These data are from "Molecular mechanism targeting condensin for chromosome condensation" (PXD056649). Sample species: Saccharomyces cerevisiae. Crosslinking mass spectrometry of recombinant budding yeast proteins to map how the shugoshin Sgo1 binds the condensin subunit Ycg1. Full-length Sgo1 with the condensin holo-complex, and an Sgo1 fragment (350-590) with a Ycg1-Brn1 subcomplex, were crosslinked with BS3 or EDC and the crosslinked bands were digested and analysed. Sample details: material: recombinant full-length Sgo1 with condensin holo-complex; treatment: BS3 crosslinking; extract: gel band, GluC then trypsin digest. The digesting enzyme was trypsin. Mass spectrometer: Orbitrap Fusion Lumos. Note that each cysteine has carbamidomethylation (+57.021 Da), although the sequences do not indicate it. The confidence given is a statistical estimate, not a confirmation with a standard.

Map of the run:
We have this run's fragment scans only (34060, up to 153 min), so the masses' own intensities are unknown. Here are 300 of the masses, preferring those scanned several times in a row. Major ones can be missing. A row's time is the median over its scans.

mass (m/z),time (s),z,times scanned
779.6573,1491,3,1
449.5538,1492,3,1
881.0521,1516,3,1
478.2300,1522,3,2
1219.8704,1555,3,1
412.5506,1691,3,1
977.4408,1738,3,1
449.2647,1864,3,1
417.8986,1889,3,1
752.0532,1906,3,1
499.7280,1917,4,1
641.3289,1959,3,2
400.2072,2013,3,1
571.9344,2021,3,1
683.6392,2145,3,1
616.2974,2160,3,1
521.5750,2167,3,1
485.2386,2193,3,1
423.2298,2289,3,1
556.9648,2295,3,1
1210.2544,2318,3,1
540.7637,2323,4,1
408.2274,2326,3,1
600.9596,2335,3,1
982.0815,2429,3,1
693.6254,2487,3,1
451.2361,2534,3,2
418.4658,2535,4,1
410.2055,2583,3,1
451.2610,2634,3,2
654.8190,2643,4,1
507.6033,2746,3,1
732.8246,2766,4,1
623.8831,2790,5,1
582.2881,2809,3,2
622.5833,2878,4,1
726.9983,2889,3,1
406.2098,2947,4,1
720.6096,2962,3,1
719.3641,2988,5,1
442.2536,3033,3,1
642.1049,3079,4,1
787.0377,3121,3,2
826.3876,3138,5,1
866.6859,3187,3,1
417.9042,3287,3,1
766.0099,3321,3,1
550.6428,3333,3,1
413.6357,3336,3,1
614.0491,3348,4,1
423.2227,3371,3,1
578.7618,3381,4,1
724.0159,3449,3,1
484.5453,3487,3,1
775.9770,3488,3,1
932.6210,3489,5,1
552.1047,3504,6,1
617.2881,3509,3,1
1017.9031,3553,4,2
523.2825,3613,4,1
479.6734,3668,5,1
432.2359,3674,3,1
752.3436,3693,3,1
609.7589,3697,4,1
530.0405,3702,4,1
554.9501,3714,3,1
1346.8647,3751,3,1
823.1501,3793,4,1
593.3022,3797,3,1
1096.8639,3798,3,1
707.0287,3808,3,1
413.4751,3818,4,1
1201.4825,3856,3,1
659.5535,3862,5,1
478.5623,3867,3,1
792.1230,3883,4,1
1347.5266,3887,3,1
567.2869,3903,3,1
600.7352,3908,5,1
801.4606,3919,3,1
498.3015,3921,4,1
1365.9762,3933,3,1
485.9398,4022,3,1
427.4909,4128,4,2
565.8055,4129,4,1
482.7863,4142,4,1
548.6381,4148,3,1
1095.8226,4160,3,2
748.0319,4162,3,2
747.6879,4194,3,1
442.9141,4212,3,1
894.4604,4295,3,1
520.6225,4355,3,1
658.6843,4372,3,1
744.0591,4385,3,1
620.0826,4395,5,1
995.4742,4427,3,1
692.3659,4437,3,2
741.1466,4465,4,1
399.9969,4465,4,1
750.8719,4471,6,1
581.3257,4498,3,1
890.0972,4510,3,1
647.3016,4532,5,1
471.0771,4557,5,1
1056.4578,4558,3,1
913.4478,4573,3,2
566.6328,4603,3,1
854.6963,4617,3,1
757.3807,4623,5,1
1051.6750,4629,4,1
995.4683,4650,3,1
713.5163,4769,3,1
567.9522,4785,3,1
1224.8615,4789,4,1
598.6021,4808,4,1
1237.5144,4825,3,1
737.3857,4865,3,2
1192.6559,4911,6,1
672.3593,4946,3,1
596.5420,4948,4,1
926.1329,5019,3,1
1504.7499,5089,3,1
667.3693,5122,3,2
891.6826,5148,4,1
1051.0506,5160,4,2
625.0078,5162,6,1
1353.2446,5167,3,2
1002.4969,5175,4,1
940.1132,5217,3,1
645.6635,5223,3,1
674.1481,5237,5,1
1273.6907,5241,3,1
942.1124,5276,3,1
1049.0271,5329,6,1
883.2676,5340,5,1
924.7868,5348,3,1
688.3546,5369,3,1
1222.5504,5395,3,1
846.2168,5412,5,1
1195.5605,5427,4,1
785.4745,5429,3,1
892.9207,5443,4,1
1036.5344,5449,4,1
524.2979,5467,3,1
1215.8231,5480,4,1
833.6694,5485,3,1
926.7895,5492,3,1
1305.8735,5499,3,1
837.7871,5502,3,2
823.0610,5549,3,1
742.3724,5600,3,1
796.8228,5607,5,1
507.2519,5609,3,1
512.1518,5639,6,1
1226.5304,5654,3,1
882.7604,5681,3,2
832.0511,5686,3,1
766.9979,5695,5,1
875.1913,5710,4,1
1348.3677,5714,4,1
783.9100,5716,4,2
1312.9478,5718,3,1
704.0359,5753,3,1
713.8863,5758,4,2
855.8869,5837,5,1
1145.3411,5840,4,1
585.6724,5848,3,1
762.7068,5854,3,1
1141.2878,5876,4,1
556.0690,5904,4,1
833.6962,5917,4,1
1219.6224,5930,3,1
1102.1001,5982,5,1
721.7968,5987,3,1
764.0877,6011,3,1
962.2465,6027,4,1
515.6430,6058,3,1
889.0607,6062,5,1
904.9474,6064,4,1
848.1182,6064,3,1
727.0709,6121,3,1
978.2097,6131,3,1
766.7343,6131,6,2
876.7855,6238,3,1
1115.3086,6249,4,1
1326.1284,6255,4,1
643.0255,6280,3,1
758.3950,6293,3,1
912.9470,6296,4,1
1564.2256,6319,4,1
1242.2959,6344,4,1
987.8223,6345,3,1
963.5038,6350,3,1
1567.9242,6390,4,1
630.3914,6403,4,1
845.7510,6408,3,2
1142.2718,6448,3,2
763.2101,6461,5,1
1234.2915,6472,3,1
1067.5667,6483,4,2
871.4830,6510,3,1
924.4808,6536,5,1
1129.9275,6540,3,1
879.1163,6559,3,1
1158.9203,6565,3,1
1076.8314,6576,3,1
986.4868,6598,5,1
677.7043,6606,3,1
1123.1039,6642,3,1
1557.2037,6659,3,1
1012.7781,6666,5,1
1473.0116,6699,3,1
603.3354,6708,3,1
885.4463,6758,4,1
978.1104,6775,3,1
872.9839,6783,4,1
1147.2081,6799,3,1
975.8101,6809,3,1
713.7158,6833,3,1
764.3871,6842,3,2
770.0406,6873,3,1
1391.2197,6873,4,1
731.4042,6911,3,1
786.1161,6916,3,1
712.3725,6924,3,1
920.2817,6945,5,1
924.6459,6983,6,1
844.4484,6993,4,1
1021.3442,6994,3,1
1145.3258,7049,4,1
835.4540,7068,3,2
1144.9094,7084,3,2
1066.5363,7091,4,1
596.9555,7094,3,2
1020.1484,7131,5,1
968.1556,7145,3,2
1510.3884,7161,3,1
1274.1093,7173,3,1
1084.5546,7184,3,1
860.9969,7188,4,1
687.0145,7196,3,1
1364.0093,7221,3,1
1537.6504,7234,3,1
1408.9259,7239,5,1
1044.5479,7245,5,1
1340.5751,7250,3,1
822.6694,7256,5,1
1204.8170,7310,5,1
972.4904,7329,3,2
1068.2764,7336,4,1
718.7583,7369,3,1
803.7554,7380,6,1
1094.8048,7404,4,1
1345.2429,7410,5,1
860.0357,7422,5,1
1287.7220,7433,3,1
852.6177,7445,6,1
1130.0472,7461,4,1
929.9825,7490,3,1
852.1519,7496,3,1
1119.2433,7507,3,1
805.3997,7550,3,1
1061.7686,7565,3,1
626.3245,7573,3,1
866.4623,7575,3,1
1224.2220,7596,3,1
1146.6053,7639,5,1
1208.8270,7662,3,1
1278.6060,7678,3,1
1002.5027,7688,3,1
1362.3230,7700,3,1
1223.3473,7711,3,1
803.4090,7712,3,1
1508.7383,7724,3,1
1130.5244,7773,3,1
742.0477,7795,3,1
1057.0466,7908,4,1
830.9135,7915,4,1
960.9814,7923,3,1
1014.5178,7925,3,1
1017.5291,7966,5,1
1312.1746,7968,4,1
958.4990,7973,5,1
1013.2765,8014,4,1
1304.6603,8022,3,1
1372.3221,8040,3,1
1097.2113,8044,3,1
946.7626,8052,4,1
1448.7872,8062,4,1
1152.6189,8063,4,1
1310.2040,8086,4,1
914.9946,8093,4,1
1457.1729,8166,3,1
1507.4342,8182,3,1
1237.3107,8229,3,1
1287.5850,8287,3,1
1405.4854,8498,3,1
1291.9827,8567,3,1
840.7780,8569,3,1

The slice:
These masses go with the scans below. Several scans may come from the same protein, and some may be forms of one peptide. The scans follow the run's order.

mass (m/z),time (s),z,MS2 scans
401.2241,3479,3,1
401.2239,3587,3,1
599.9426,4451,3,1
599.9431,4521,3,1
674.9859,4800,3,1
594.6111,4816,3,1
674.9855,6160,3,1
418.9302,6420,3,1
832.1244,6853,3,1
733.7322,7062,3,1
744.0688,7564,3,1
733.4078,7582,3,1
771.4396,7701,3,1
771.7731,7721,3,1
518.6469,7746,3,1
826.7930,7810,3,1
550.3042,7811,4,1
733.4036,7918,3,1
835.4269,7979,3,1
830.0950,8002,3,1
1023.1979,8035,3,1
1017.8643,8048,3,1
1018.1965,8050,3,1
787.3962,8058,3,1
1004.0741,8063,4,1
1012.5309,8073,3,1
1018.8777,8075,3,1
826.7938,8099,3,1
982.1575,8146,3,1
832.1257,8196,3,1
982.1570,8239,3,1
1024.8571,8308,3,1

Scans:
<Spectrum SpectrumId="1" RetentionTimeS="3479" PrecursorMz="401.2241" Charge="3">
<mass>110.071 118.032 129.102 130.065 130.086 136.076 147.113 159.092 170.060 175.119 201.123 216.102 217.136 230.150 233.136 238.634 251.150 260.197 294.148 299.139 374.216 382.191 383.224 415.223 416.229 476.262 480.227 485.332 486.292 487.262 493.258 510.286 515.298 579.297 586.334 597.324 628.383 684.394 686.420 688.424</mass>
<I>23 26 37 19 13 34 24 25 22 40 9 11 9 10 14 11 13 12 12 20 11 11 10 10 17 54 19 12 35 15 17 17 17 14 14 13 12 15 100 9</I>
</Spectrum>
Candidate sequences:
  KMLHLVWM[+15.9949]K, probability 99%
Source protein: Condensin complex subunit 1 (YCS4, Q06156)
Matched peaks: y1 +K (147.113) | y2 +M[+15.9949] (294.148) | y3 +W (480.227) | y4 +V (579.297) | y6++ +HL (415.223) | b4 (510.286) | y1-H2O (129.102) | y1-NH3 (130.086) | y2-CH4SO (230.150) | y3-CH4SO (416.229) | y4-CH4SO (515.298) | y5-CH4SO (628.383) | y6-CH4SO++ (383.224) | b4-NH3 (493.258) | int MLH (382.191) | immonium H (110.071) | immonium W (159.092)

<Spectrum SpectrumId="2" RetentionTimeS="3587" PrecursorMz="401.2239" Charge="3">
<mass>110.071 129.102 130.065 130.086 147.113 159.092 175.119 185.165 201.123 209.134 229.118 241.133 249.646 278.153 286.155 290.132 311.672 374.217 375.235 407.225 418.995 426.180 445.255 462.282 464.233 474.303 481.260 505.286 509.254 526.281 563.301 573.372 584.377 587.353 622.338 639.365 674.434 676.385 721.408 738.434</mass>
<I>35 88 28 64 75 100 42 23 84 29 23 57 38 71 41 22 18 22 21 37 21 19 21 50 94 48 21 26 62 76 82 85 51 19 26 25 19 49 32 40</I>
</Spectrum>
Candidate sequences:
  KM[+15.9949]LHLVWMK, probability 99%
Source protein: Condensin complex subunit 1 (YCS4, Q06156)
Matched peaks: y1 +K (147.113) | y2 +M (278.153) | y3 +W (464.233) | y4 +V (563.301) | y5 +L (676.385) | y6++ +H (407.225) | b4 (526.281) | b5 +L (639.365) | b6 +V (738.434) | y1-H2O (129.102) | y1-NH3 (130.086) | b4-CH4SO (462.282) | b4-NH3 (509.254) | b5-NH3 (622.338) | b5-NH3++ (311.672) | b6-CH4SO (674.434) | b6-NH3 (721.408) | int VW (286.155) | immonium H (110.071) | immonium W (159.092)

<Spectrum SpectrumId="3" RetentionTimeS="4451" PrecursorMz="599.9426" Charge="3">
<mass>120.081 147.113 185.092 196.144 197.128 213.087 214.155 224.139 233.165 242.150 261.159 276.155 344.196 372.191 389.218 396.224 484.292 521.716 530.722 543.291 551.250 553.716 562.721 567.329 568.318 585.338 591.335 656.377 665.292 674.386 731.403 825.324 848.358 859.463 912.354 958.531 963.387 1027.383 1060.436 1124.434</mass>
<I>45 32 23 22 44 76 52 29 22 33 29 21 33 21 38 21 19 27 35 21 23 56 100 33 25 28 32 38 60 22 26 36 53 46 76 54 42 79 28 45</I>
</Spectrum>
Candidate sequences:
  QLFLTAPDSCNM[+15.9949]QEK, probability 99%
Source protein: Condensin complex subunit 1 (YCS4, Q06156)
Matched peaks: y1 +K (147.113) | y2 +E (276.155) | y4 +M[+15.9949]Q (551.250) | y5 +N (665.292) | y6 +C (825.324) | y7 +S (912.354) | y8 +D (1027.383) | y9 +P (1124.434) | y9++ (562.721) | b2 +QL (242.150) | b3 +F (389.218) | b6 +LTA (674.386) | y7-CH4SO (848.358) | y8-CH4SO (963.387) | y9-CH4SO (1060.436) | y9-CH4SO++ (530.722) | y9-H2O++ (553.716) | b2-H2O (224.139) | b3-NH3 (372.191) | b4-H2O (484.292) | b5-H2O (585.338) | b6-H2O (656.377) | a2 (214.155) | int PD-CO (185.092) | int PD (213.087) | int LF-CO (233.165) | int LF (261.159) | immonium F (120.081)

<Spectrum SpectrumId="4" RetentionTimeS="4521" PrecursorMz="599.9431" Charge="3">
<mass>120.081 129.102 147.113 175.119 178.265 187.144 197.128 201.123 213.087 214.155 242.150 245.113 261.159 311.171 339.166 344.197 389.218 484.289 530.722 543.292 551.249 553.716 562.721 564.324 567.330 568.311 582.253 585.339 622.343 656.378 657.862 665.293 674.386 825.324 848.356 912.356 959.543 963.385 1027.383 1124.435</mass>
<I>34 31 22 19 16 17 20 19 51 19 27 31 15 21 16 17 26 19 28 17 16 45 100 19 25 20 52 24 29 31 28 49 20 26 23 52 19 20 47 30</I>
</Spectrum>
The same precursor as scan 3. Shared peaks include scan 3's y1, y4, y5, y6, y7, y8, y9 and y9++.
Candidate sequences:
  QLFLTAPDSCNM[+15.9949]QEK, probability 99%
Source protein: Condensin complex subunit 1 (YCS4, Q06156)
Matched peaks: y1 +K (147.113) | y4 +M[+15.9949]QE (551.249) | y5 +N (665.293) | y6 +C (825.324) | y7 +S (912.356) | y8 +D (1027.383) | y9 +P (1124.435) | y9++ (562.721) | b2 +QL (242.150) | b3 +F (389.218) | b6 +LTA (674.386) | y1-H2O (129.102) | y7-CH4SO (848.356) | y8-CH4SO (963.385) | y9-CH4SO++ (530.722) | y9-H2O++ (553.716) | b4-H2O (484.289) | b5-H2O (585.339) | b6-H2O (656.378) | a2 (214.155) | int PD (213.087) | int LF (261.159) | immonium F (120.081)

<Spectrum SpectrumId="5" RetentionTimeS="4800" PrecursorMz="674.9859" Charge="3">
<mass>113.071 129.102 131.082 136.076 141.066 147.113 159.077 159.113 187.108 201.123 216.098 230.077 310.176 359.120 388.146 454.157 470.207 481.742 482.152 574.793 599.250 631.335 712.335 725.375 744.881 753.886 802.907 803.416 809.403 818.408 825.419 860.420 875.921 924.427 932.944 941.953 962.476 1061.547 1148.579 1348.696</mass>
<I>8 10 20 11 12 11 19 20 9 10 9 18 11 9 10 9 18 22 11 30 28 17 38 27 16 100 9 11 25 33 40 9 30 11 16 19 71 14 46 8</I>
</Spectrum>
Candidate sequences:
  GTNDEGTSISVHLIECYK, probability 99%
Source protein: Condensin complex subunit 1 (YCS4, Q06156)
Matched peaks: y1 +K (147.113) | y2 +Y (310.176) | y3 +C (470.207) | y4 +E (599.250) | y5 +I (712.335) | y6 +L (825.419) | y7 +H (962.476) | y7++ (481.742) | y8 +V (1061.547) | y9 +S (1148.579) | y9++ (574.793) | y10++ +I (631.335) | y11 +S (1348.696) | y12++ +T (725.375) | y13++ +G (753.886) | y14++ +E (818.408) | y15++ +D (875.921) | y16++ +N (932.944) | b2 +GT (159.077) | b4 +ND (388.146) | y1-H2O (129.102) | y13-H2O++ (744.881) | y14-H2O++ (809.403) | y16-NH3++ (924.427) | b2-H2O (141.066) | a2 (131.082) | int SV-CO (159.113) | int SV (187.108) | int SI (201.123) | int TN (216.098) | int ND (230.077) | int NDE (359.120) | immonium Y (136.076)

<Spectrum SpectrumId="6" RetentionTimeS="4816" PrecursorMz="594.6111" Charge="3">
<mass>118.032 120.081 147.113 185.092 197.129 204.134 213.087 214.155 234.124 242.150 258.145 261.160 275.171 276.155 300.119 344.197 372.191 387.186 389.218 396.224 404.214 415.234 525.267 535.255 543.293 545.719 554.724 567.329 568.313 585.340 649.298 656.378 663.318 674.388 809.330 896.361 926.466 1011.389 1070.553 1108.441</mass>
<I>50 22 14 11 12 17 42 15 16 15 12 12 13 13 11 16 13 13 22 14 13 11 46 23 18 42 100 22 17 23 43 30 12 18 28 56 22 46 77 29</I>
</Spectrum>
Against scan 3, the neutral mass is about 15.99 Da lighter. The peaks in common include that scan's b2, b3, b6, y1 and y2. Shifted by that mass: scan 3's y4 to 535.255, y5 to 649.298, y6 to 809.330, y7 to 896.361, y8 to 1011.389.
Candidate sequences:
  QLFLTAPDSCNMQEK, probability 99%
Source protein: Condensin complex subunit 1 (YCS4, Q06156)
Matched peaks: y1 +K (147.113) | y2 +E (276.155) | y3 +Q (404.214) | y4 +M (535.255) | y5 +N (649.298) | y6 +C (809.330) | y7 +S (896.361) | y8 +D (1011.389) | y9 +P (1108.441) | y9++ (554.724) | b2 +QL (242.150) | b3 +F (389.218) | b6 +LTA (674.388) | y2-H2O (258.145) | y3-NH3 (387.186) | y9-H2O++ (545.719) | b3-NH3 (372.191) | b5-H2O (585.340) | b6-H2O (656.378) | a2 (214.155) | int PD-CO (185.092) | int PD (213.087) | int LF (261.160) | int PDS (300.119) | immonium F (120.081)

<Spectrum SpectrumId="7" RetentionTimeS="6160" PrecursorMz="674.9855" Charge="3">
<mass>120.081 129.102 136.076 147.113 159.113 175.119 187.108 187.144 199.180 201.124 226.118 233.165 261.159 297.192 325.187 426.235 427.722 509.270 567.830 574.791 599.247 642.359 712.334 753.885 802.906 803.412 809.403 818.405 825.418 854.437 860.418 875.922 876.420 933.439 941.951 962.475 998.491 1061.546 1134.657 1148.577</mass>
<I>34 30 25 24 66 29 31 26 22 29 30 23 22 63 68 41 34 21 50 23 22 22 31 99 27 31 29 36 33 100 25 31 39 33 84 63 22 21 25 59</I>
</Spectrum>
The same precursor as scan 5, but 23 min later. Recurring here: that scan's y6, y7, y8, y9, y9++, y13++, y14++ and y15++.
Candidate sequences:
  GTNDEGTSISVHLIECYK, probability 99%
Source protein: Condensin complex subunit 1 (YCS4, Q06156)
Matched peaks: y1 +K (147.113) | y4 +ECY (599.247) | y5 +I (712.334) | y6 +L (825.418) | y7 +H (962.475) | y8 +V (1061.546) | y9 +S (1148.577) | y9++ (574.791) | y13++ (753.885) | y14++ +E (818.405) | y15++ +D (875.922) | y1-H2O (129.102) | y14-H2O++ (809.403) | immonium Y (136.076) | y15++ isotope (876.420)

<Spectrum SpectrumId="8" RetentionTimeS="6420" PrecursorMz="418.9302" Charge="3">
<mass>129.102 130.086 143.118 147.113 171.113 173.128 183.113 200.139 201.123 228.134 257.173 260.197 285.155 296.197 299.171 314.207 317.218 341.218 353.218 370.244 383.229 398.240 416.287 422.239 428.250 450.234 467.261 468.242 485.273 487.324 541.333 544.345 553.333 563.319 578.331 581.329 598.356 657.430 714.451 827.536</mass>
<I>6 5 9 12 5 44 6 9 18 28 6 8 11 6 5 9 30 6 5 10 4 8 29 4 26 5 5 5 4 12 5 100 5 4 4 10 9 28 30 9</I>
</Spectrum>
Candidate sequences:
  SLLNIGLGAVGLK, probability 99%
Source protein: Condensin complex subunit 1 (YCS4, Q06156)
Matched peaks: y1 +K (147.113) | y2 +L (260.197) | y3 +G (317.218) | y4 +V (416.287) | y5 +A (487.324) | y6 +G (544.345) | y7 +L (657.430) | y8 +G (714.451) | y9 +I (827.536) | b2 +SL (201.123) | b3 +L (314.207) | b4 +N (428.250) | b5 +I (541.333) | b6 +G (598.356) | y1-H2O (129.102) | y1-NH3 (130.086) | b2-H2O (183.113) | b3-H2O (296.197) | b6-NH3 (581.329) | a2 (173.128) | int IG-CO (143.118) | int IG (171.113) | int LN-CO (200.139) | int LN (228.134) | int NIG (285.155) | int GLGA (299.171) | int LLN (341.218) | int LNIG (398.240)

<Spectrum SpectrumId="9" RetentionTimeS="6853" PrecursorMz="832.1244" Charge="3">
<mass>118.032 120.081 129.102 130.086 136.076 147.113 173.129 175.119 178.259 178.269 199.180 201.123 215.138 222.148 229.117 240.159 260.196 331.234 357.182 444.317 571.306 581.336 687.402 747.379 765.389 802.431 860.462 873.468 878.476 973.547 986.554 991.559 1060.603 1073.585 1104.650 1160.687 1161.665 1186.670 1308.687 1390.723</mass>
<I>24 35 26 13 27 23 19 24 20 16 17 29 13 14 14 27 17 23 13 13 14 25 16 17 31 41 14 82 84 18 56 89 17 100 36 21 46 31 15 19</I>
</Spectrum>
Candidate sequences:
  EQIHGSIIILGM[+15.9949]LSLADNEIALK, probability 99%
Source protein: Condensin complex subunit 1 (YCS4, Q06156)
Matched peaks: y1 +K (147.113) | y2 +L (260.196) | y3 +A (331.234) | y4 +I (444.317) | y6 +NE (687.402) | y7 +D (802.431) | y8 +A (873.468) | y9 +L (986.554) | y10 +S (1073.585) | y11 +L (1186.670) | y13 +GM[+15.9949] (1390.723) | b7 (765.389) | b8 +I (878.476) | b9 +I (991.559) | b10 +L (1104.650) | b11 +G (1161.665) | b11++ (581.336) | b12 +M[+15.9949] (1308.687) | y1-H2O (129.102) | y1-NH3 (130.086) | b7-H2O (747.379) | b8-H2O (860.462) | b9-H2O (973.547) | int SI-CO (173.129) | int SI (201.123)

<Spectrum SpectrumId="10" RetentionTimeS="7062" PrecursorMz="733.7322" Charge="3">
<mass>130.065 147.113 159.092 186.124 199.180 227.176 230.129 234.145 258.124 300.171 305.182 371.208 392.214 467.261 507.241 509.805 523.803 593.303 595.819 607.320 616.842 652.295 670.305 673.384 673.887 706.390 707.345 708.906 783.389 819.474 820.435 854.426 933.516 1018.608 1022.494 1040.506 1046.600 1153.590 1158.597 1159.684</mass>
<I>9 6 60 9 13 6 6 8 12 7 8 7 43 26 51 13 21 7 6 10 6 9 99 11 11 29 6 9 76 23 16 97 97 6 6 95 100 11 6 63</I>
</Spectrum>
Candidate sequences:
  LIDQHVINILWAIYN[+0.9840]SASK, probability 99%
Source protein: Condensin complex subunit 1 (YCS4, Q06156)
Matched peaks: y1 +K (147.113) | y2 +S (234.145) | y3 +A (305.182) | y4 +S (392.214) | y5 +N[+0.9840] (507.241) | y6 +Y (670.305) | y7 +I (783.389) | y8 +A (854.426) | y9 +W (1040.506) | y10 +L (1153.590) | b2 +LI (227.176) | b5 +DQH (607.320) | b6 +V (706.390) | b7 +I (819.474) | b8 +N (933.516) | b8++ (467.261) | b9 +I (1046.600) | b9++ (523.803) | b10 +L (1159.684) | b11++ +W (673.384) | b12++ +A (708.906) | y6-H2O (652.295) | y9-H2O (1022.494) | a2 (199.180) | a9 (1018.608) | int WA-CO (230.129) | int WA (258.124) | int LW (300.171) | int LWA (371.208) | immonium W (159.092) | b11++ isotope (673.887)

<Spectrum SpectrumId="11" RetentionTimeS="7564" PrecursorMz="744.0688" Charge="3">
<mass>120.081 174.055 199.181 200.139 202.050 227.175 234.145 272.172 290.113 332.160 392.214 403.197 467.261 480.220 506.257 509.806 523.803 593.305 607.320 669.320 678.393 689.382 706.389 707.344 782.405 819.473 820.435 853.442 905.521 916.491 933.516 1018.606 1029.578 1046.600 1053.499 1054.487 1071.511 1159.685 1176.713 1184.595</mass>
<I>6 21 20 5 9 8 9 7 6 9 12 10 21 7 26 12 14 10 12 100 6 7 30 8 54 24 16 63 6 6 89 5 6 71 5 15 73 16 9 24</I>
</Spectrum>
Against scan 10, this peptide measures about 31.01 Da heavier. The peaks in common include that scan's b7, b8, b8++, b9, b9++, b10, y2 and y4. Shifted by that mass: scan 10's y9 to 1071.511, y10 to 1184.595.
Candidate sequences:
  LIDQHVINILW[+31.9898]AIYNSASK, probability 90%
Source protein: Condensin complex subunit 1 (YCS4, Q06156)
Matched peaks: y2 +SK (234.145) | y4 +SA (392.214) | y5 +N (506.257) | y6 +Y (669.320) | y7 +I (782.405) | y8 +A (853.442) | y9 +W[+31.9898] (1071.511) | y10 +L (1184.595) | b2 +LI (227.175) | b5 +DQH (607.320) | b6 +V (706.389) | b7 +I (819.473) | b8 +N (933.516) | b8++ (467.261) | b9 +I (1046.600) | b9++ (523.803) | b10 +L (1159.685) | b11++ +W[+31.9898] (689.382) | y9-H2O (1053.499) | y9-NH3 (1054.487) | b8-NH3 (916.491) | b9-NH3 (1029.578) | a2 (199.181) | a6 (678.393) | a8 (905.521) | a9 (1018.606) | int W[+31.9898]A (290.113) | int LW[+31.9898] (332.160) | int LW[+31.9898]A (403.197) | int DQHV (480.220)

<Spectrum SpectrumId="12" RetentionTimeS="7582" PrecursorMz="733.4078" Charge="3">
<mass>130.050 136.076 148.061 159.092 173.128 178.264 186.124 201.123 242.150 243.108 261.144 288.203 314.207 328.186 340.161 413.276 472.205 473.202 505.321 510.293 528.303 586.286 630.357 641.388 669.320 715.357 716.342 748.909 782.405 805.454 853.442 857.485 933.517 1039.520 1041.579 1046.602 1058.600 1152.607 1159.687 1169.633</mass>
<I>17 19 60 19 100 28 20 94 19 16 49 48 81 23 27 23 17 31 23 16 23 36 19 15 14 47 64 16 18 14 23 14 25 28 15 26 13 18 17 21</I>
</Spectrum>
Relative to scan 10, this peptide measures about 0.97 Da lighter. Shared peaks include scan 10's b8, b9 and b10. Shifted by that mass: that scan's y6 to 669.320, y7 to 782.405, y8 to 853.442, y9 to 1039.520, y10 to 1152.607.
Candidate sequences:
  LIDQHVINILWAIYNSASK, probability 90%
Source protein: Condensin complex subunit 1 (YCS4, Q06156)
Matched peaks: y6 (669.320) | y7 +I (782.405) | y8 +A (853.442) | y9 +W (1039.520) | y10 +L (1152.607) | b8 (933.517) | b9 +I (1046.602) | b10 +L (1159.687) | a3 (314.207) | immonium Y (136.076) | immonium W (159.092)

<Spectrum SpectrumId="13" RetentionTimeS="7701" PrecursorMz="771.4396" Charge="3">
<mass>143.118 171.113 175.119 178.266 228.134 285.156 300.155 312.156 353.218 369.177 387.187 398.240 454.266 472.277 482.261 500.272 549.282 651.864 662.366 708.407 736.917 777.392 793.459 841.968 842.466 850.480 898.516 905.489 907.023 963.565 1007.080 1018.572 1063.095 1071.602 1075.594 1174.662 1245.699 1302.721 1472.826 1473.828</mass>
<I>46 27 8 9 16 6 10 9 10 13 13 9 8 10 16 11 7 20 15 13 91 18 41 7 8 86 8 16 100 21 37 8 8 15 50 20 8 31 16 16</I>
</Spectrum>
Candidate sequences:
  GLESLLNIGLGAVGLKDLTLCR, probability 99%
Source protein: Condensin complex subunit 1 (YCS4, Q06156)
Matched peaks: y1 +R (175.119) | y4 +TLC (549.282) | y5 +L (662.366) | y6 +D (777.392) | y7 +K (905.489) | y8 +L (1018.572) | y9 +G (1075.594) | y10 +V (1174.662) | y11 +A (1245.699) | y12 +G (1302.721) | y12++ (651.864) | y13++ +L (708.407) | y14 +G (1472.826) | y14++ (736.917) | y15++ +I (793.459) | y16++ +N (850.480) | y17++ +L (907.023) | y18++ +L (963.565) | y19++ +S (1007.080) | y20++ +E (1071.602) | b2 +GL (171.113) | b3 +E (300.155) | b4 +S (387.187) | b5 +L (500.272) | y16-NH3++ (841.968) | y17-NH3++ (898.516) | y20-NH3++ (1063.095) | b4-H2O (369.177) | b5-H2O (482.261) | a2 (143.118) | a5 (472.277) | int LN (228.134) | int NIG (285.156) | int LNIG (398.240) | y16-NH3++ isotope (842.466) | y14 isotope (1473.828)

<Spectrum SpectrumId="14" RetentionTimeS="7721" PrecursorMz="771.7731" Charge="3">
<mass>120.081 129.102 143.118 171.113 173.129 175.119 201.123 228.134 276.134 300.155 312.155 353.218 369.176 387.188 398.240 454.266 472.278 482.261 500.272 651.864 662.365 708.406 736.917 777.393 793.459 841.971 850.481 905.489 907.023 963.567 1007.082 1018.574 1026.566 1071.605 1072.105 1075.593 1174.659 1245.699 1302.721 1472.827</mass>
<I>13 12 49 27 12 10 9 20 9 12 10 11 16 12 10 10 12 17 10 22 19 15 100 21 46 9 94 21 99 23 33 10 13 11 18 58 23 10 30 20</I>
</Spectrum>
Candidate sequences:
  GLESLLNIGLGAVGLKDLTLCR at M+1, probability 99%
Source protein: Condensin complex subunit 1 (YCS4, Q06156)
Matched peaks: y1 +R (175.119) | y5 (662.365) | y6 +D (777.393) | y7 +K (905.489) | y8 +L (1018.574) | y9 +G (1075.593) | y10 +V (1174.659) | y11 +A (1245.699) | y12 +G (1302.721) | y12++ (651.864) | y13++ +L (708.406) | y14 +G (1472.827) | y14++ (736.917) | y15++ +I (793.459) | y16++ +N (850.481) | y17++ +L (907.023) | y18++ +L (963.567) | y19++ +S (1007.082) | y20++ +E (1071.605) | b2 +GL (171.113) | b3 +E (300.155) | b4 +S (387.188) | b5 +L (500.272) | y16-NH3++ (841.971) | b4-H2O (369.176) | b5-H2O (482.261) | a2 (143.118) | a5 (472.278) | int SL-CO (173.129) | int SL (201.123) | int LN (228.134) | int LNIG (398.240) | y20++ isotope (1072.105)

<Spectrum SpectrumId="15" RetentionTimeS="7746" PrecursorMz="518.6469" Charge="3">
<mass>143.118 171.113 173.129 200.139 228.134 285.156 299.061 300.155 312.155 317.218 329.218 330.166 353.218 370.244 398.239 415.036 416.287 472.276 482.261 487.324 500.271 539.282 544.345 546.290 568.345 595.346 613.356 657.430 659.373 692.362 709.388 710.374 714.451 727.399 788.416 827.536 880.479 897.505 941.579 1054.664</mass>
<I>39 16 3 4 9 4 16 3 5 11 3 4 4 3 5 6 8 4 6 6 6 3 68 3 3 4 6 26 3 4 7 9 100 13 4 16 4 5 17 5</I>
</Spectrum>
Against scan 8, this peptide measures about 299.15 Da heavier. Recurring here: that scan's y3, y4, y5, y6, y7, y8 and y9. Shifted by that mass: scan 8's b2 to 500.271 (b5 here), b3 to 613.356 (b6 here), b4 to 727.399 (b7 here), b6 to 897.505 (b9 here).
Candidate sequences:
  GLESLLNIGLGAVGLK, probability 99%
Source protein: Condensin complex subunit 1 (YCS4, Q06156)
Matched peaks: y3 +GLK (317.218) | y4 +V (416.287) | y5 +A (487.324) | y6 +G (544.345) | y7 +L (657.430) | y7++ (329.218) | y8 +G (714.451) | y9 +I (827.536) | y10 +N (941.579) | y11 +L (1054.664) | b2 +GL (171.113) | b3 +E (300.155) | b5 +SL (500.271) | b6 +L (613.356) | b7 +N (727.399) | b9 +IG (897.505) | b5-H2O (482.261) | b6-H2O (595.346) | b7-H2O (709.388) | b7-NH3 (710.374) | b9-NH3 (880.479) | a2 (143.118) | a5 (472.276) | int LN-CO (200.139) | int LN (228.134) | int NIG (285.156) | int LES-H2O (312.155) | int LES (330.166) | int LNIG (398.239)

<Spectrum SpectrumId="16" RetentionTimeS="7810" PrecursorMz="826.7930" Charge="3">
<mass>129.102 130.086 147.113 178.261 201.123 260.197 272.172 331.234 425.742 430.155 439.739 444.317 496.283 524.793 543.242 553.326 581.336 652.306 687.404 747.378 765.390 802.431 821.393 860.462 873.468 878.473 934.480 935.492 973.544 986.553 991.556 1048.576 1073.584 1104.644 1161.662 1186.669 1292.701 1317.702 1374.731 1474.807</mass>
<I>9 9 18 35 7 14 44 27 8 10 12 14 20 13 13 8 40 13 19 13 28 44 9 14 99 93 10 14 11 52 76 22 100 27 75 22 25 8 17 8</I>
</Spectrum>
Relative to scan 9, this peptide measures about 15.99 Da lighter. Shared peaks include scan 9's y3, y4, y6, y7, y8, y9, y10 and y11. Shifted by that mass: scan 9's b12 to 1292.701, y13 to 1374.731.
Candidate sequences:
  EQIHGSIIILGMLSLADNEIALK, probability 99%
Source protein: Condensin complex subunit 1 (YCS4, Q06156)
Matched peaks: y1 +K (147.113) | y2 +L (260.197) | y3 +A (331.234) | y4 +I (444.317) | y6 +NE (687.404) | y7 +D (802.431) | y8 +A (873.468) | y9 +L (986.553) | y10 +S (1073.584) | y11 +L (1186.669) | y12 +M (1317.702) | y13 +G (1374.731) | b6 (652.306) | b7 +I (765.390) | b8 +I (878.473) | b8++ (439.739) | b9 +I (991.556) | b9++ (496.283) | b10 +L (1104.644) | b11 +G (1161.662) | b11++ (581.336) | b12 +M (1292.701) | y1-H2O (129.102) | y1-NH3 (130.086) | b7-H2O (747.378) | b8-H2O (860.462) | b9-H2O (973.544) | b14-H2O (1474.807) | int SI (201.123) | int ADNE (430.155)

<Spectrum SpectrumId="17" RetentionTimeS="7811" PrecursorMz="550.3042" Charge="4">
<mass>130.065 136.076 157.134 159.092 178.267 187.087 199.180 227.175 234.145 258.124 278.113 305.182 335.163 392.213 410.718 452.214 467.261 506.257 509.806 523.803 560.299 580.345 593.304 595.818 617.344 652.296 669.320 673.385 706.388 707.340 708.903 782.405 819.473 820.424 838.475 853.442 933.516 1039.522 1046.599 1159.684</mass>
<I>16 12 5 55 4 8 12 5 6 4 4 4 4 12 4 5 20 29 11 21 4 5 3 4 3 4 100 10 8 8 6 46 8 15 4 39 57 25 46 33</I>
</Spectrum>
Same neutral mass as scan 12, in a different charge state, but 4 min later. Shared peaks include scan 12's b8, b9, b10, y6, y7, y8 and y9.
Candidate sequences:
  LIDQHVINILWAIYNSASK, probability 99%
Source protein: Condensin complex subunit 1 (YCS4, Q06156)
Matched peaks: y2 +SK (234.145) | y3 +A (305.182) | y4 +S (392.213) | y5 +N (506.257) | y6 +Y (669.320) | y6++ (335.163) | y7 +I (782.405) | y8 +A (853.442) | y9 +W (1039.522) | b2 +LI (227.175) | b6 (706.388) | b7 +I (819.473) | b8 +N (933.516) | b8++ (467.261) | b9 +I (1046.599) | b9++ (523.803) | b10 +L (1159.684) | b10++ (580.345) | b11++ +W (673.385) | b12++ +A (708.903) | y6-NH3 (652.296) | a2 (199.180) | int WA (258.124) | int YN (278.113) | immonium Y (136.076) | immonium W (159.092)

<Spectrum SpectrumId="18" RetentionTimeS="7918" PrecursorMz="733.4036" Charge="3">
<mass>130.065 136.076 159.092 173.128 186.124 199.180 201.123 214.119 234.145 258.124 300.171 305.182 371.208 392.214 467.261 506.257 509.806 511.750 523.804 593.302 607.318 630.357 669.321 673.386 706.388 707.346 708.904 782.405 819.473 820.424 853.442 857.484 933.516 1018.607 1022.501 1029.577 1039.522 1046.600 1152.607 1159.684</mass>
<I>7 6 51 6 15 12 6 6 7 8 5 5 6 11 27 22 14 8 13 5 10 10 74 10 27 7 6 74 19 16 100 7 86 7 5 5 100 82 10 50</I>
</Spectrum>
The same neutral mass as scan 17, at another charge, but 2 min later. Shared peaks include that scan's y2, y3, y4, y5, y6, y7, y8 and y9.
Candidate sequences:
  LIDQHVINILWAIYNSASK, probability 99%
Source protein: Condensin complex subunit 1 (YCS4, Q06156)
Matched peaks: y2 +SK (234.145) | y3 +A (305.182) | y4 +S (392.214) | y5 +N (506.257) | y6 +Y (669.321) | y7 +I (782.405) | y8 +A (853.442) | y9 +W (1039.522) | y10 +L (1152.607) | b5 (607.318) | b6 +V (706.388) | b7 +I (819.473) | b8 +N (933.516) | b8++ (467.261) | b9 +I (1046.600) | b9++ (523.804) | b10 +L (1159.684) | b11++ +W (673.386) | b12++ +A (708.904) | y9-NH3 (1022.501) | y9-NH3++ (511.750) | b9-NH3 (1029.577) | a2 (199.180) | a9 (1018.607) | int WA (258.124) | int LW (300.171) | int LWA (371.208) | immonium Y (136.076) | immonium W (159.092)

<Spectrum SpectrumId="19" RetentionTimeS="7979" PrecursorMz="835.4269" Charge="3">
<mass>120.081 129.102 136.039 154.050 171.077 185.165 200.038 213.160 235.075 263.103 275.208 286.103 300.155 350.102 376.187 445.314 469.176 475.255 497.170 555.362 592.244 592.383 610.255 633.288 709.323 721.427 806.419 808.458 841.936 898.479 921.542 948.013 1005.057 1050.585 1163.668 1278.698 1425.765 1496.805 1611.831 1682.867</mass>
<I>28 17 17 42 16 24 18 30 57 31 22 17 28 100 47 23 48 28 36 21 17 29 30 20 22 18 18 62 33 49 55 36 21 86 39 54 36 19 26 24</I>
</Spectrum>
Candidate sequences:
  SM[+15.9949]DFLVLADAFDIELSEFGIKK, probability 99%
Source protein: Condensin complex subunit 1 (YCS4, Q06156)
Matched peaks: y2 +KK (275.208) | y4 +GI (445.314) | y5 +F (592.383) | y6 +E (721.427) | y7 +S (808.458) | y8 +L (921.542) | y9 +E (1050.585) | y10 +I (1163.668) | y11 +D (1278.698) | y12 +F (1425.765) | y13 +A (1496.805) | y14 +D (1611.831) | y14++ (806.419) | y15 +A (1682.867) | y15++ (841.936) | y16++ +L (898.479) | y17++ +V (948.013) | b2 +SM[+15.9949] (235.075) | b3 +D (350.102) | b4 +F (497.170) | b5 +L (610.255) | b6 +V (709.323) | y1-H2O (129.102) | b2-CH4SO (171.077) | b3-CH4SO (286.103) | b5-H2O (592.244) | a4 (469.176) | int LV-CO (185.165) | int LV (213.160) | int DF (263.103) | int LAD (300.155) | int DFL (376.187) | int DFLV (475.255) | immonium F (120.081)

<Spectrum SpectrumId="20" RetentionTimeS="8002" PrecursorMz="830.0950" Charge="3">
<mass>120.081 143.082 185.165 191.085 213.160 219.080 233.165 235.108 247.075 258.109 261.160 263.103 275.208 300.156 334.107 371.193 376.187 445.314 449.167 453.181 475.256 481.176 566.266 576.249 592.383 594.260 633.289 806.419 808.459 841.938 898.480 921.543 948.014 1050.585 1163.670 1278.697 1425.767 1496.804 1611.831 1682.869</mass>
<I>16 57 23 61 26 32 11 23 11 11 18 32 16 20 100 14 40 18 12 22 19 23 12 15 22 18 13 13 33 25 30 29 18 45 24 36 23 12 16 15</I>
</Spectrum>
Relative to scan 19, the neutral mass is about 16.00 Da lighter. The peaks in common include scan 19's y11, y12, y13, y14, y15, y15++, y16++ and y17++. Moved by the same mass: scan 19's b2 to 219.080, b3 to 334.107, b4 to 481.176, b5 to 594.260.
Candidate sequences:
  SMDFLVLADAFDIELSEFGIKK, probability 99%
Source protein: Condensin complex subunit 1 (YCS4, Q06156)
Matched peaks: y2 +KK (275.208) | y4 +GI (445.314) | y5 +F (592.383) | y7 +SE (808.459) | y8 +L (921.543) | y9 +E (1050.585) | y10 +I (1163.670) | y11 +D (1278.697) | y12 +F (1425.767) | y13 +A (1496.804) | y14 +D (1611.831) | y15 +A (1682.869) | y15++ (841.938) | y16++ +L (898.480) | y17++ +V (948.014) | b2 +SM (219.080) | b3 +D (334.107) | b4 +F (481.176) | b5 +L (594.260) | b7 +VL (806.419) | b5-H2O (576.249) | a2 (191.085) | a4 (453.181) | a5 (566.266) | int LV-CO (185.165) | int LV (213.160) | int FL-CO (233.165) | int DF-CO (235.108) | int MD (247.075) | int ADA (258.109) | int FL (261.160) | int DF (263.103) | int LAD (300.156) | int LADA (371.193) | int DFL (376.187) | int DAFD (449.167) | int DFLV (475.256) | immonium F (120.081)

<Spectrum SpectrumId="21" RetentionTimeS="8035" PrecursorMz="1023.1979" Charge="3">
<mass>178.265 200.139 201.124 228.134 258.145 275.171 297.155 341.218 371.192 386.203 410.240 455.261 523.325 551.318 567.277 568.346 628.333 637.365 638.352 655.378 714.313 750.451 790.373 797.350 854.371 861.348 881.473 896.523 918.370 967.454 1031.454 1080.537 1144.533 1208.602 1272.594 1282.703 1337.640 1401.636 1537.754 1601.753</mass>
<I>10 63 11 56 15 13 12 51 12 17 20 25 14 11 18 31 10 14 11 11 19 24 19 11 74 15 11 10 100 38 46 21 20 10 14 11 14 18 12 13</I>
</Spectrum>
Candidate sequences:
  NLINLSIGASIADLASLEQLLGM[+15.9949]M[+15.9949]YEQK, probability 99%
Source protein: Condensin complex subunit 1 (YCS4, Q06156)
Matched peaks: y2 +QK (275.171) | y4 +YE (567.277) | y5 +M[+15.9949] (714.313) | y6 +M[+15.9949] (861.348) | y7 +G (918.370) | y8 +L (1031.454) | y9 +L (1144.533) | y10 +Q (1272.594) | y11 +E (1401.636) | y13 +SL (1601.753) | b2 +NL (228.134) | b3 +I (341.218) | b4 +N (455.261) | b5 +L (568.346) | b6 +S (655.378) | b9 +IGA (896.523) | b13 (1282.703) | y2-NH3 (258.145) | y3-H2O (386.203) | y6-CH4SO (797.350) | y7-CH4SO (854.371) | y8-CH4SO (967.454) | y9-CH4SO (1080.537) | y10-CH4SO (1208.602) | y11-CH4SO (1337.640) | y13-CH4SO (1537.754) | b5-NH3 (551.318) | b6-H2O (637.365) | b6-NH3 (638.352) | b7-H2O (750.451) | a2 (200.139) | int LS (201.124) | int LEQ (371.192)

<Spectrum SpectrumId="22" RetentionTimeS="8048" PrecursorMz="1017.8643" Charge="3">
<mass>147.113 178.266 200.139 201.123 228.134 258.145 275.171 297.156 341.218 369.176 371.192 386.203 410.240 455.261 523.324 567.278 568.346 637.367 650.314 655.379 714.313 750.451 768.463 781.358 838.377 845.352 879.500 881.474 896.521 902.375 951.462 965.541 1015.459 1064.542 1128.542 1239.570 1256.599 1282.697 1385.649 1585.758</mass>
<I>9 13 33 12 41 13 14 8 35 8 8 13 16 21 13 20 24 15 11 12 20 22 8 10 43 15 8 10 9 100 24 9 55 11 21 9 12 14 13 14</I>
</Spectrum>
Compared with scan 21, the neutral mass is about 16.00 Da lighter. The peaks in common include that scan's b4, b5, b6, b9, b13, y2, y4 and y5. Shifted by that mass: scan 21's y6 to 845.352, y7 to 902.375, y8 to 1015.459, y9 to 1128.542, y10 to 1256.599.
Candidate sequences:
  NLINLSIGASIADLASLEQLLGMM[+15.9949]YEQK, probability 95%
Source protein: Condensin complex subunit 1 (YCS4, Q06156)
Matched peaks: y1 +K (147.113) | y2 +Q (275.171) | y4 +YE (567.278) | y5 +M[+15.9949] (714.313) | y6 +M (845.352) | y7 +G (902.375) | y8 +L (1015.459) | y9 +L (1128.542) | y10 +Q (1256.599) | y11 +E (1385.649) | y13 +SL (1585.758) | b2 +NL (228.134) | b3 +I (341.218) | b4 +N (455.261) | b5 +L (568.346) | b6 +S (655.379) | b7 +I (768.463) | b9 +GA (896.521) | b13 (1282.697) | y2-NH3 (258.145) | y3-H2O (386.203) | y5-CH4SO (650.314) | y6-CH4SO (781.358) | y7-CH4SO (838.377) | y8-CH4SO (951.462) | y9-CH4SO (1064.542) | y10-NH3 (1239.570) | b6-H2O (637.367) | b7-H2O (750.451) | b9-NH3 (879.500) | b10-H2O (965.541) | a2 (200.139) | int LS (201.123) | int LEQ (371.192)

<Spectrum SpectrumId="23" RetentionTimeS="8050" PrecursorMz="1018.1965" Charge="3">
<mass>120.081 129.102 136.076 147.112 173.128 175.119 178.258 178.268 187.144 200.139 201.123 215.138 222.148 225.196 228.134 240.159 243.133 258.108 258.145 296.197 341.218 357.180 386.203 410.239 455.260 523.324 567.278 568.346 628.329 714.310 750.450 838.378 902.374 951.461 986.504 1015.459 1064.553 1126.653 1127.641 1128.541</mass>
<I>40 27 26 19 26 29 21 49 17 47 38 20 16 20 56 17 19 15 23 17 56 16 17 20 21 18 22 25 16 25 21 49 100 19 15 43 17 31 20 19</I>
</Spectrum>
Candidate sequences:
  NLINLSIGASIADLASLEQLLGMM[+15.9949]YEQK at M+1, probability 85%
  NLINLSIGASIADLASLEQLLGM[+15.9949]MYEQK at M+1, probability 5%
Source protein: Condensin complex subunit 1 (YCS4, Q06156)
Matched peaks for the leading candidate: y1 +K (147.112) | y4 +YEQ (567.278) | y5 +M[+15.9949] (714.310) | y7 +GM (902.374) | y8 +L (1015.459) | y9 +L (1128.541) | b2 +NL (228.134) | b3 +I (341.218) | b4 +N (455.260) | b5 +L (568.346) | y1-H2O (129.102) | y2-NH3 (258.145) | y3-H2O (386.203) | y7-CH4SO (838.378) | y8-CH4SO (951.461) | b7-H2O (750.450) | a2 (200.139) | int LS-CO (173.128) | int LS (201.123) | int LE-CO (215.138) | int LE (243.133) | int EQ (258.108) | immonium Y (136.076)

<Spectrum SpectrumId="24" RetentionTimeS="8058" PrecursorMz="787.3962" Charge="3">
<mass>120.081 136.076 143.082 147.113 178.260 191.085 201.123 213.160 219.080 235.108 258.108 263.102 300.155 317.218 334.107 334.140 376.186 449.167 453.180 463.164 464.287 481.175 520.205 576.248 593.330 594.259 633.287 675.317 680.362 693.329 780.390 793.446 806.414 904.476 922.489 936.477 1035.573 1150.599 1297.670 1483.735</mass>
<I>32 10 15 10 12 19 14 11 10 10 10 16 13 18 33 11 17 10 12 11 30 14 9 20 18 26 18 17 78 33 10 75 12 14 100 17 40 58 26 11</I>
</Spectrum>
Against scan 20, the neutral mass is about 128.10 Da lighter. The peaks in common include scan 20's b2, b3, b4, b5 and b7. Moved by the same mass: that scan's y2 to 147.113 (y1 here), y4 to 317.218 (y3 here), y5 to 464.287 (y4 here), y7 to 680.362 (y6 here), y8 to 793.446 (y7 here).
Candidate sequences:
  SMDFLVLADAFDIELSEFGIK, probability 99%
Source protein: Condensin complex subunit 1 (YCS4, Q06156)
Matched peaks: y1 +K (147.113) | y3 +GI (317.218) | y4 +F (464.287) | y5 +E (593.330) | y6 +S (680.362) | y7 +L (793.446) | y8 +E (922.489) | y9 +I (1035.573) | y10 +D (1150.599) | y11 +F (1297.670) | y13 +DA (1483.735) | b2 +SM (219.080) | b3 +D (334.107) | b4 +F (481.175) | b5 +L (594.259) | b6 +V (693.329) | b7 +L (806.414) | y8-H2O (904.476) | b4-H2O (463.164) | b5-H2O (576.248) | b6-H2O (675.317) | a2 (191.085) | a4 (453.180) | int LS (201.123) | int LV (213.160) | int DF-CO (235.108) | int ADA (258.108) | int DF (263.102) | int LAD (300.155) | int DAF (334.140) | int DFL (376.186) | int DAFD (449.167) | immonium F (120.081)

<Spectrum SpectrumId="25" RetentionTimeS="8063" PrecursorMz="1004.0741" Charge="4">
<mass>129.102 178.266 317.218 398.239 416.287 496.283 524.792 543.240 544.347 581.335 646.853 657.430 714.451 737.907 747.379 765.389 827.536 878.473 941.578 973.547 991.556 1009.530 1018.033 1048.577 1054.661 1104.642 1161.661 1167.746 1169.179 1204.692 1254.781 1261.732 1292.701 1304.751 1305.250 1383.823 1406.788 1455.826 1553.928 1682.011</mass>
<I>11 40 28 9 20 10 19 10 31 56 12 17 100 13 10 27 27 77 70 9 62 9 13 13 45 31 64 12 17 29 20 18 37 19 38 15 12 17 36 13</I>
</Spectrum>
Against scan 16, the neutral mass is about 1534.91 Da heavier. The peaks in common include that scan's b7, b8, b9, b9++, b10, b11, b11++ and b12. Moved by the same mass: scan 16's y1 to 1682.011 (y17 here).
Candidate sequences:
  EQIHGSIIILGMLSLADNEIALKGLESLLNIGLGAVGLK, probability 99%
Source protein: Condensin complex subunit 1 (YCS4, Q06156)
Matched peaks: y3 +GLK (317.218) | y4 +V (416.287) | y6 +GA (544.347) | y7 +L (657.430) | y8 +G (714.451) | y9 +I (827.536) | y10 +N (941.578) | y11 +L (1054.661) | y12 +L (1167.746) | y13 +S (1254.781) | y14 +E (1383.823) | y16 +GL (1553.928) | y17 +K (1682.011) | y23++ (1169.179) | y24++ +A (1204.692) | y26++ +SL (1304.751) | b7 (765.389) | b8 +I (878.473) | b9 +I (991.556) | b9++ (496.283) | b10 +L (1104.642) | b11 +G (1161.661) | b11++ (581.335) | b12 +M (1292.701) | b12++ (646.853) | b19++ (1018.033) | y1-H2O (129.102) | b7-H2O (747.379) | b9-H2O (973.547) | b14-H2O++ (737.907) | int LNIG (398.239) | y26++ isotope (1305.250)

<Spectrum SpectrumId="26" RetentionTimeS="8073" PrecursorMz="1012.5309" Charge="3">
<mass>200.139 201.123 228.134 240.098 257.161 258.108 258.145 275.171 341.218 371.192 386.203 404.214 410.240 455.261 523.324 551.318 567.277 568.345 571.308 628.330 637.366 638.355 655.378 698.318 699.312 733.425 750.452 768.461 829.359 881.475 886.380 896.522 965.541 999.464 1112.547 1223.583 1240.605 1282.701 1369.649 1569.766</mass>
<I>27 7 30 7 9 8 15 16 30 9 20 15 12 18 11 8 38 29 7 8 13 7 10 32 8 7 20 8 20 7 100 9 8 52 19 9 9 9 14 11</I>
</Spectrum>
Relative to scan 22, the neutral mass is about 16.00 Da lighter. Recurring here: that scan's b4, b5, b6, b7, b9, b13, y2 and y4. Moved by the same mass: that scan's y5 to 698.318, y6 to 829.359, y7 to 886.380, y8 to 999.464, y9 to 1112.547.
Candidate sequences:
  NLINLSIGASIADLASLEQLLGMMYEQK, probability 99%
Source protein: Condensin complex subunit 1 (YCS4, Q06156)
Matched peaks: y2 +QK (275.171) | y3 +E (404.214) | y4 +Y (567.277) | y5 +M (698.318) | y6 +M (829.359) | y7 +G (886.380) | y8 +L (999.464) | y9 +L (1112.547) | y10 +Q (1240.605) | y11 +E (1369.649) | y13 +SL (1569.766) | b2 +NL (228.134) | b3 +I (341.218) | b4 +N (455.261) | b5 +L (568.345) | b6 +S (655.378) | b7 +I (768.461) | b9 +GA (896.522) | b13 (1282.701) | y2-H2O (257.161) | y2-NH3 (258.145) | y3-H2O (386.203) | y10-NH3 (1223.583) | b5-NH3 (551.318) | b6-H2O (637.366) | b6-NH3 (638.355) | b7-H2O (750.452) | b10-H2O (965.541) | a2 (200.139) | int LS (201.123) | int EQ-H2O (240.098) | int EQ (258.108) | int LEQ (371.192)

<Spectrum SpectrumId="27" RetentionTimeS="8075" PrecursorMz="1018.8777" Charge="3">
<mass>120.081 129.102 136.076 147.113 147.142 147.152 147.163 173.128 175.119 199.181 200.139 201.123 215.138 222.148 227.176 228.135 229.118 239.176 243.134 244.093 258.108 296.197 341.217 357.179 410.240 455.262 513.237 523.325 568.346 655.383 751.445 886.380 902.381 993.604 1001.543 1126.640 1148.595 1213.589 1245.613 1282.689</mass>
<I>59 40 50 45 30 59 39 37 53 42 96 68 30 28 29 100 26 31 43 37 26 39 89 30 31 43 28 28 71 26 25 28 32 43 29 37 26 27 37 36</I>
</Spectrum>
Candidate sequences:
  NLINLSIGASIADLASLEQLLGMM[+15.9949]YEQK at M+3, probability 40%
  NLINLSIGASIADLASLEQLLGM[+15.9949]MYEQK at M+3, probability 30%
  other, probability 30%
Source protein: Condensin complex subunit 1 (YCS4, Q06156), if the peptide is right
Matched peaks for the leading candidate: y1 +K (147.113) | y7 (902.381) | b2 +NL (228.135) | b3 +I (341.217) | b4 +N (455.262) | b5 +L (568.346) | b6 +S (655.383) | b13 (1282.689) | y1-H2O (129.102) | b7-NH3 (751.445) | a2 (200.139) | immonium Y (136.076)

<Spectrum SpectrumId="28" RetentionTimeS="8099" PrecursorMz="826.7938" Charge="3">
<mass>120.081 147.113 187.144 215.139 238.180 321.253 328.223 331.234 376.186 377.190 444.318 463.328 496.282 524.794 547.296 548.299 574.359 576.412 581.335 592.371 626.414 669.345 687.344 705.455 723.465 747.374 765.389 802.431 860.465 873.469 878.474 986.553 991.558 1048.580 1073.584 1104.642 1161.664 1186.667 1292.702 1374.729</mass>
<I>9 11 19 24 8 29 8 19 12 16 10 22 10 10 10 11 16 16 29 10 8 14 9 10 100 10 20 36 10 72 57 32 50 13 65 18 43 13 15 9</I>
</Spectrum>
Same precursor as scan 16, but 5 min later. Shared peaks include that scan's y3, y4, y7, y8, y9, y10, y11 and y13.
Candidate sequences:
  EQIHGSIIILGMLSLADNEIALK, probability 99%
Source protein: Condensin complex subunit 1 (YCS4, Q06156)
Matched peaks: y1 +K (147.113) | y3 +AL (331.234) | y4 +I (444.318) | y7 +DNE (802.431) | y8 +A (873.469) | y9 +L (986.553) | y10 +S (1073.584) | y11 +L (1186.667) | y13 +GM (1374.729) | b7 (765.389) | b8 +I (878.474) | b9 +I (991.558) | b9++ (496.282) | b10 +L (1104.642) | b11 +G (1161.664) | b11++ (581.335) | b12 +M (1292.702) | b7-H2O (747.374) | b8-H2O (860.465)

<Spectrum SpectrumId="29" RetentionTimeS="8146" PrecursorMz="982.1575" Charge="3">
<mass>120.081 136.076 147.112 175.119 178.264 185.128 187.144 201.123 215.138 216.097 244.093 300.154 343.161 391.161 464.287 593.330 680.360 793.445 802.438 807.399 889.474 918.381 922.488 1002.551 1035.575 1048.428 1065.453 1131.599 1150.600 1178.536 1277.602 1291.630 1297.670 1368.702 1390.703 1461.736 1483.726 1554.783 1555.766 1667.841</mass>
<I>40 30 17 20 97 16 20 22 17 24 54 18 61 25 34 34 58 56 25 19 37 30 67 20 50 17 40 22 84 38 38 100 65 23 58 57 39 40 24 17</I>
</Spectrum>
Compared with scan 24, the neutral mass is about 584.28 Da heavier. The peaks in common include that scan's y5, y6, y7, y8, y9, y10, y11 and y13. Shifted by that mass: scan 24's b3 to 918.381 (b8 here), b4 to 1065.453 (b9 here), b5 to 1178.536 (b10 here), b6 to 1277.602 (b11 here), b7 to 1390.703 (b12 here).
Candidate sequences:
  NEVLESMDFLVLADAFDIELSEFGIK, probability 99%
Source protein: Condensin complex subunit 1 (YCS4, Q06156)
Matched peaks: y1 +K (147.112) | y4 +FGI (464.287) | y5 +E (593.330) | y6 +S (680.360) | y7 +L (793.445) | y8 +E (922.488) | y9 +I (1035.575) | y10 +D (1150.600) | y11 +F (1297.670) | y12 +A (1368.702) | y13 +D (1483.726) | y14 +A (1554.783) | y15 +L (1667.841) | b2 +NE (244.093) | b3 +V (343.161) | b8 (918.381) | b9 +F (1065.453) | b10 +L (1178.536) | b11 +V (1277.602) | b12 +L (1390.703) | b13 +A (1461.736) | b9-NH3 (1048.428) | a2 (216.097) | int LA (185.128) | int LS (201.123) | int LAD (300.154) | immonium F (120.081)

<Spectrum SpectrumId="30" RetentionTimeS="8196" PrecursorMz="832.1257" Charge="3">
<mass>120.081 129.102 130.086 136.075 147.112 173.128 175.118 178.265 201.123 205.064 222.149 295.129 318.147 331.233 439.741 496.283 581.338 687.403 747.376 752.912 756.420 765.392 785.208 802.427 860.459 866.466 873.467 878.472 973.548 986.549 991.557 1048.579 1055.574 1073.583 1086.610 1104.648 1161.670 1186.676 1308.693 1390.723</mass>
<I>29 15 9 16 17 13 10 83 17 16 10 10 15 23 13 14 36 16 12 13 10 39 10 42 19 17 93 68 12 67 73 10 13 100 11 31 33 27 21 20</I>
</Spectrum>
The same precursor as scan 9, but 22 min later. Shared peaks include that scan's y3, y6, y7, y8, y9, y10, y11 and y13.
Candidate sequences:
  EQIHGSIIILGM[+15.9949]LSLADNEIALK, probability 99%
Source protein: Condensin complex subunit 1 (YCS4, Q06156)
Matched peaks: y1 +K (147.112) | y3 +AL (331.233) | y6 +NEI (687.403) | y7 +D (802.427) | y8 +A (873.467) | y9 +L (986.549) | y10 +S (1073.583) | y11 +L (1186.676) | y13 +GM[+15.9949] (1390.723) | b7 (765.392) | b8 +I (878.472) | b8++ (439.741) | b9 +I (991.557) | b9++ (496.283) | b10 +L (1104.648) | b11 +G (1161.670) | b11++ (581.338) | b12 +M[+15.9949] (1308.693) | y1-H2O (129.102) | y1-NH3 (130.086) | y10-H2O (1055.574) | b6-NH3++ (318.147) | b7-H2O (747.376) | b8-H2O (860.459) | b9-H2O (973.548) | int SI-CO (173.128) | int SI (201.123) | int GM[+15.9949] (205.064)

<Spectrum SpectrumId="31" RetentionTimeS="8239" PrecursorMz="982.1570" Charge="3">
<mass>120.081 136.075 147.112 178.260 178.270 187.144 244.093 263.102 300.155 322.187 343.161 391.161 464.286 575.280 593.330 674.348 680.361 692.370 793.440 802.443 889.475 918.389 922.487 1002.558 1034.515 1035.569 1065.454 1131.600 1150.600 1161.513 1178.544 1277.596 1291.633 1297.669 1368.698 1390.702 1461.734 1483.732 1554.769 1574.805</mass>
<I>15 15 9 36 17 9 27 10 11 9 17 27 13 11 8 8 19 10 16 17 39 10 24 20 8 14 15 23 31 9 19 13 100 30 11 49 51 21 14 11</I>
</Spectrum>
The same precursor as scan 29, but 2 min later. The peaks in common include scan 29's y7, y8, y9, y10, y11, y12, y13 and y14.
Candidate sequences:
  NEVLESMDFLVLADAFDIELSEFGIK, probability 99%
Source protein: Condensin complex subunit 1 (YCS4, Q06156)
Matched peaks: y1 +K (147.112) | y4 +FGI (464.286) | y5 +E (593.330) | y6 +S (680.361) | y7 +L (793.440) | y8 +E (922.487) | y9 +I (1035.569) | y10 +D (1150.600) | y11 +F (1297.669) | y12 +A (1368.698) | y13 +D (1483.732) | y14 +A (1554.769) | b2 +NE (244.093) | b3 +V (343.161) | b8 (918.389) | b9 +F (1065.454) | b10 +L (1178.544) | b11 +V (1277.596) | b12 +L (1390.702) | b13 +A (1461.734) | b10-NH3 (1161.513) | int DF (263.102) | int LAD (300.155) | immonium F (120.081)

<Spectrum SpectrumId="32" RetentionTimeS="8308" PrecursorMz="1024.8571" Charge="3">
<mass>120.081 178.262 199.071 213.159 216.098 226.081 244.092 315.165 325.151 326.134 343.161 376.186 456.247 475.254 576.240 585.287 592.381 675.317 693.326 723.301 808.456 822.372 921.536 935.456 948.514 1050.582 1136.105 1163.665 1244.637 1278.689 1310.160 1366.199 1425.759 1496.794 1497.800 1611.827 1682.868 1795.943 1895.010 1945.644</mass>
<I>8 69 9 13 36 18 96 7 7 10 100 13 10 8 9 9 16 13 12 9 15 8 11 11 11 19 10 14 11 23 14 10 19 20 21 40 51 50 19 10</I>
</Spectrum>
Relative to scan 29, the neutral mass is about 128.10 Da heavier. Recurring here: scan 29's b2 and b3. Shifted by that mass: scan 29's y4 to 592.381 (y5 here), y6 to 808.456 (y7 here), y7 to 921.536 (y8 here), y8 to 1050.582 (y9 here), y9 to 1163.665 (y10 here).
Candidate sequences:
  NEVLESMDFLVLADAFDIELSEFGIKK, probability 99%
Source protein: Condensin complex subunit 1 (YCS4, Q06156)
Matched peaks: y5 (592.381) | y7 +SE (808.456) | y8 +L (921.536) | y9 +E (1050.582) | y10 +I (1163.665) | y11 +D (1278.689) | y12 +F (1425.759) | y13 +A (1496.794) | y14 +D (1611.827) | y15 +A (1682.868) | y16 +L (1795.943) | y17 +V (1895.010) | y22++ (1244.637) | b2 +NE (244.092) | b3 +V (343.161) | b4 +L (456.247) | b5 +E (585.287) | b2-H2O (226.081) | b3-H2O (325.151) | b3-NH3 (326.134) | a2 (216.098) | a3 (315.165) | int VL (213.159) | int DFL (376.186) | int DFLV (475.254) | immonium F (120.081) | y13 isotope (1497.800)

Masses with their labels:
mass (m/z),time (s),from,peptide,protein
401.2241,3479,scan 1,KMLHLVWM[+15.9949]K,YCS4
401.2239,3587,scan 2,KM[+15.9949]LHLVWMK,YCS4
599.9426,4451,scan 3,QLFLTAPDSCNM[+15.9949]QEK,YCS4
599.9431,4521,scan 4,QLFLTAPDSCNM[+15.9949]QEK,YCS4
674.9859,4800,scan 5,GTNDEGTSISVHLIECYK,YCS4
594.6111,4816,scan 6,QLFLTAPDSCNMQEK,YCS4
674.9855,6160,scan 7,GTNDEGTSISVHLIECYK,YCS4
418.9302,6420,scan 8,SLLNIGLGAVGLK,YCS4
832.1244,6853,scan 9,EQIHGSIIILGM[+15.9949]LSLADNEIALK,YCS4
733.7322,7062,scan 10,LIDQHVINILWAIYN[+0.9840]SASK,YCS4
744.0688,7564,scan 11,LIDQHVINILW[+31.9898]AIYNSASK,YCS4
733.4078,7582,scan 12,LIDQHVINILWAIYNSASK,YCS4
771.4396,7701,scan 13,GLESLLNIGLGAVGLKDLTLCR,YCS4
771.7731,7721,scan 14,GLESLLNIGLGAVGLKDLTLCR at M+1,YCS4
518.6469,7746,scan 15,GLESLLNIGLGAVGLK,YCS4
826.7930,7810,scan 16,EQIHGSIIILGMLSLADNEIALK,YCS4
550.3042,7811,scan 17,LIDQHVINILWAIYNSASK,YCS4
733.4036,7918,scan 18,LIDQHVINILWAIYNSASK,YCS4
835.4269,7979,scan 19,SM[+15.9949]DFLVLADAFDIELSEFGIKK,YCS4
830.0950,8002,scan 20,SMDFLVLADAFDIELSEFGIKK,YCS4
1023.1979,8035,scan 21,NLINLSIGASIADLASLEQLLGM[+15.9949]M[+15.9949]YEQK,YCS4
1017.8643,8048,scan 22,NLINLSIGASIADLASLEQLLGMM[+15.9949]YEQK,YCS4
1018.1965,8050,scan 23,NLINLSIGASIADLASLEQLLGMM[+15.9949]YEQK at M+1 (site uncertain),YCS4
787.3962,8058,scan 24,SMDFLVLADAFDIELSEFGIK,YCS4
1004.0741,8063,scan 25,EQIHGSIIILGMLSLADNEIALKGLESLLNIGLGAVGLK,YCS4
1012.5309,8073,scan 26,NLINLSIGASIADLASLEQLLGMMYEQK,YCS4
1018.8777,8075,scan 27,NLINLSIGASIADLASLEQLLGMM[+15.9949]YEQK at M+3 (only a guess),"YCS4, if the peptide is right"
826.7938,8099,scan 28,EQIHGSIIILGMLSLADNEIALK,YCS4
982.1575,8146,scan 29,NEVLESMDFLVLADAFDIELSEFGIK,YCS4
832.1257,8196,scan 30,EQIHGSIIILGM[+15.9949]LSLADNEIALK,YCS4
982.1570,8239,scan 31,NEVLESMDFLVLADAFDIELSEFGIK,YCS4
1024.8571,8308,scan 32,NEVLESMDFLVLADAFDIELSEFGIKK,YCS4

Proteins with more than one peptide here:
- Scans 1, 2, 3, 4, 5, 6, 7, 8, 9, 10, 11, 12, 13, 14, 15, 16, 17, 18, 19, 20, 21, 22, 23, 24, 25, 26, 28, 29, 30, 31 and 32: 14 peptides of Condensin complex subunit 1 (YCS4, Q06156). These scans cover residues 557-624, 631-677 and 698-742 of its 1176 residues. Scan 27 may belong here too.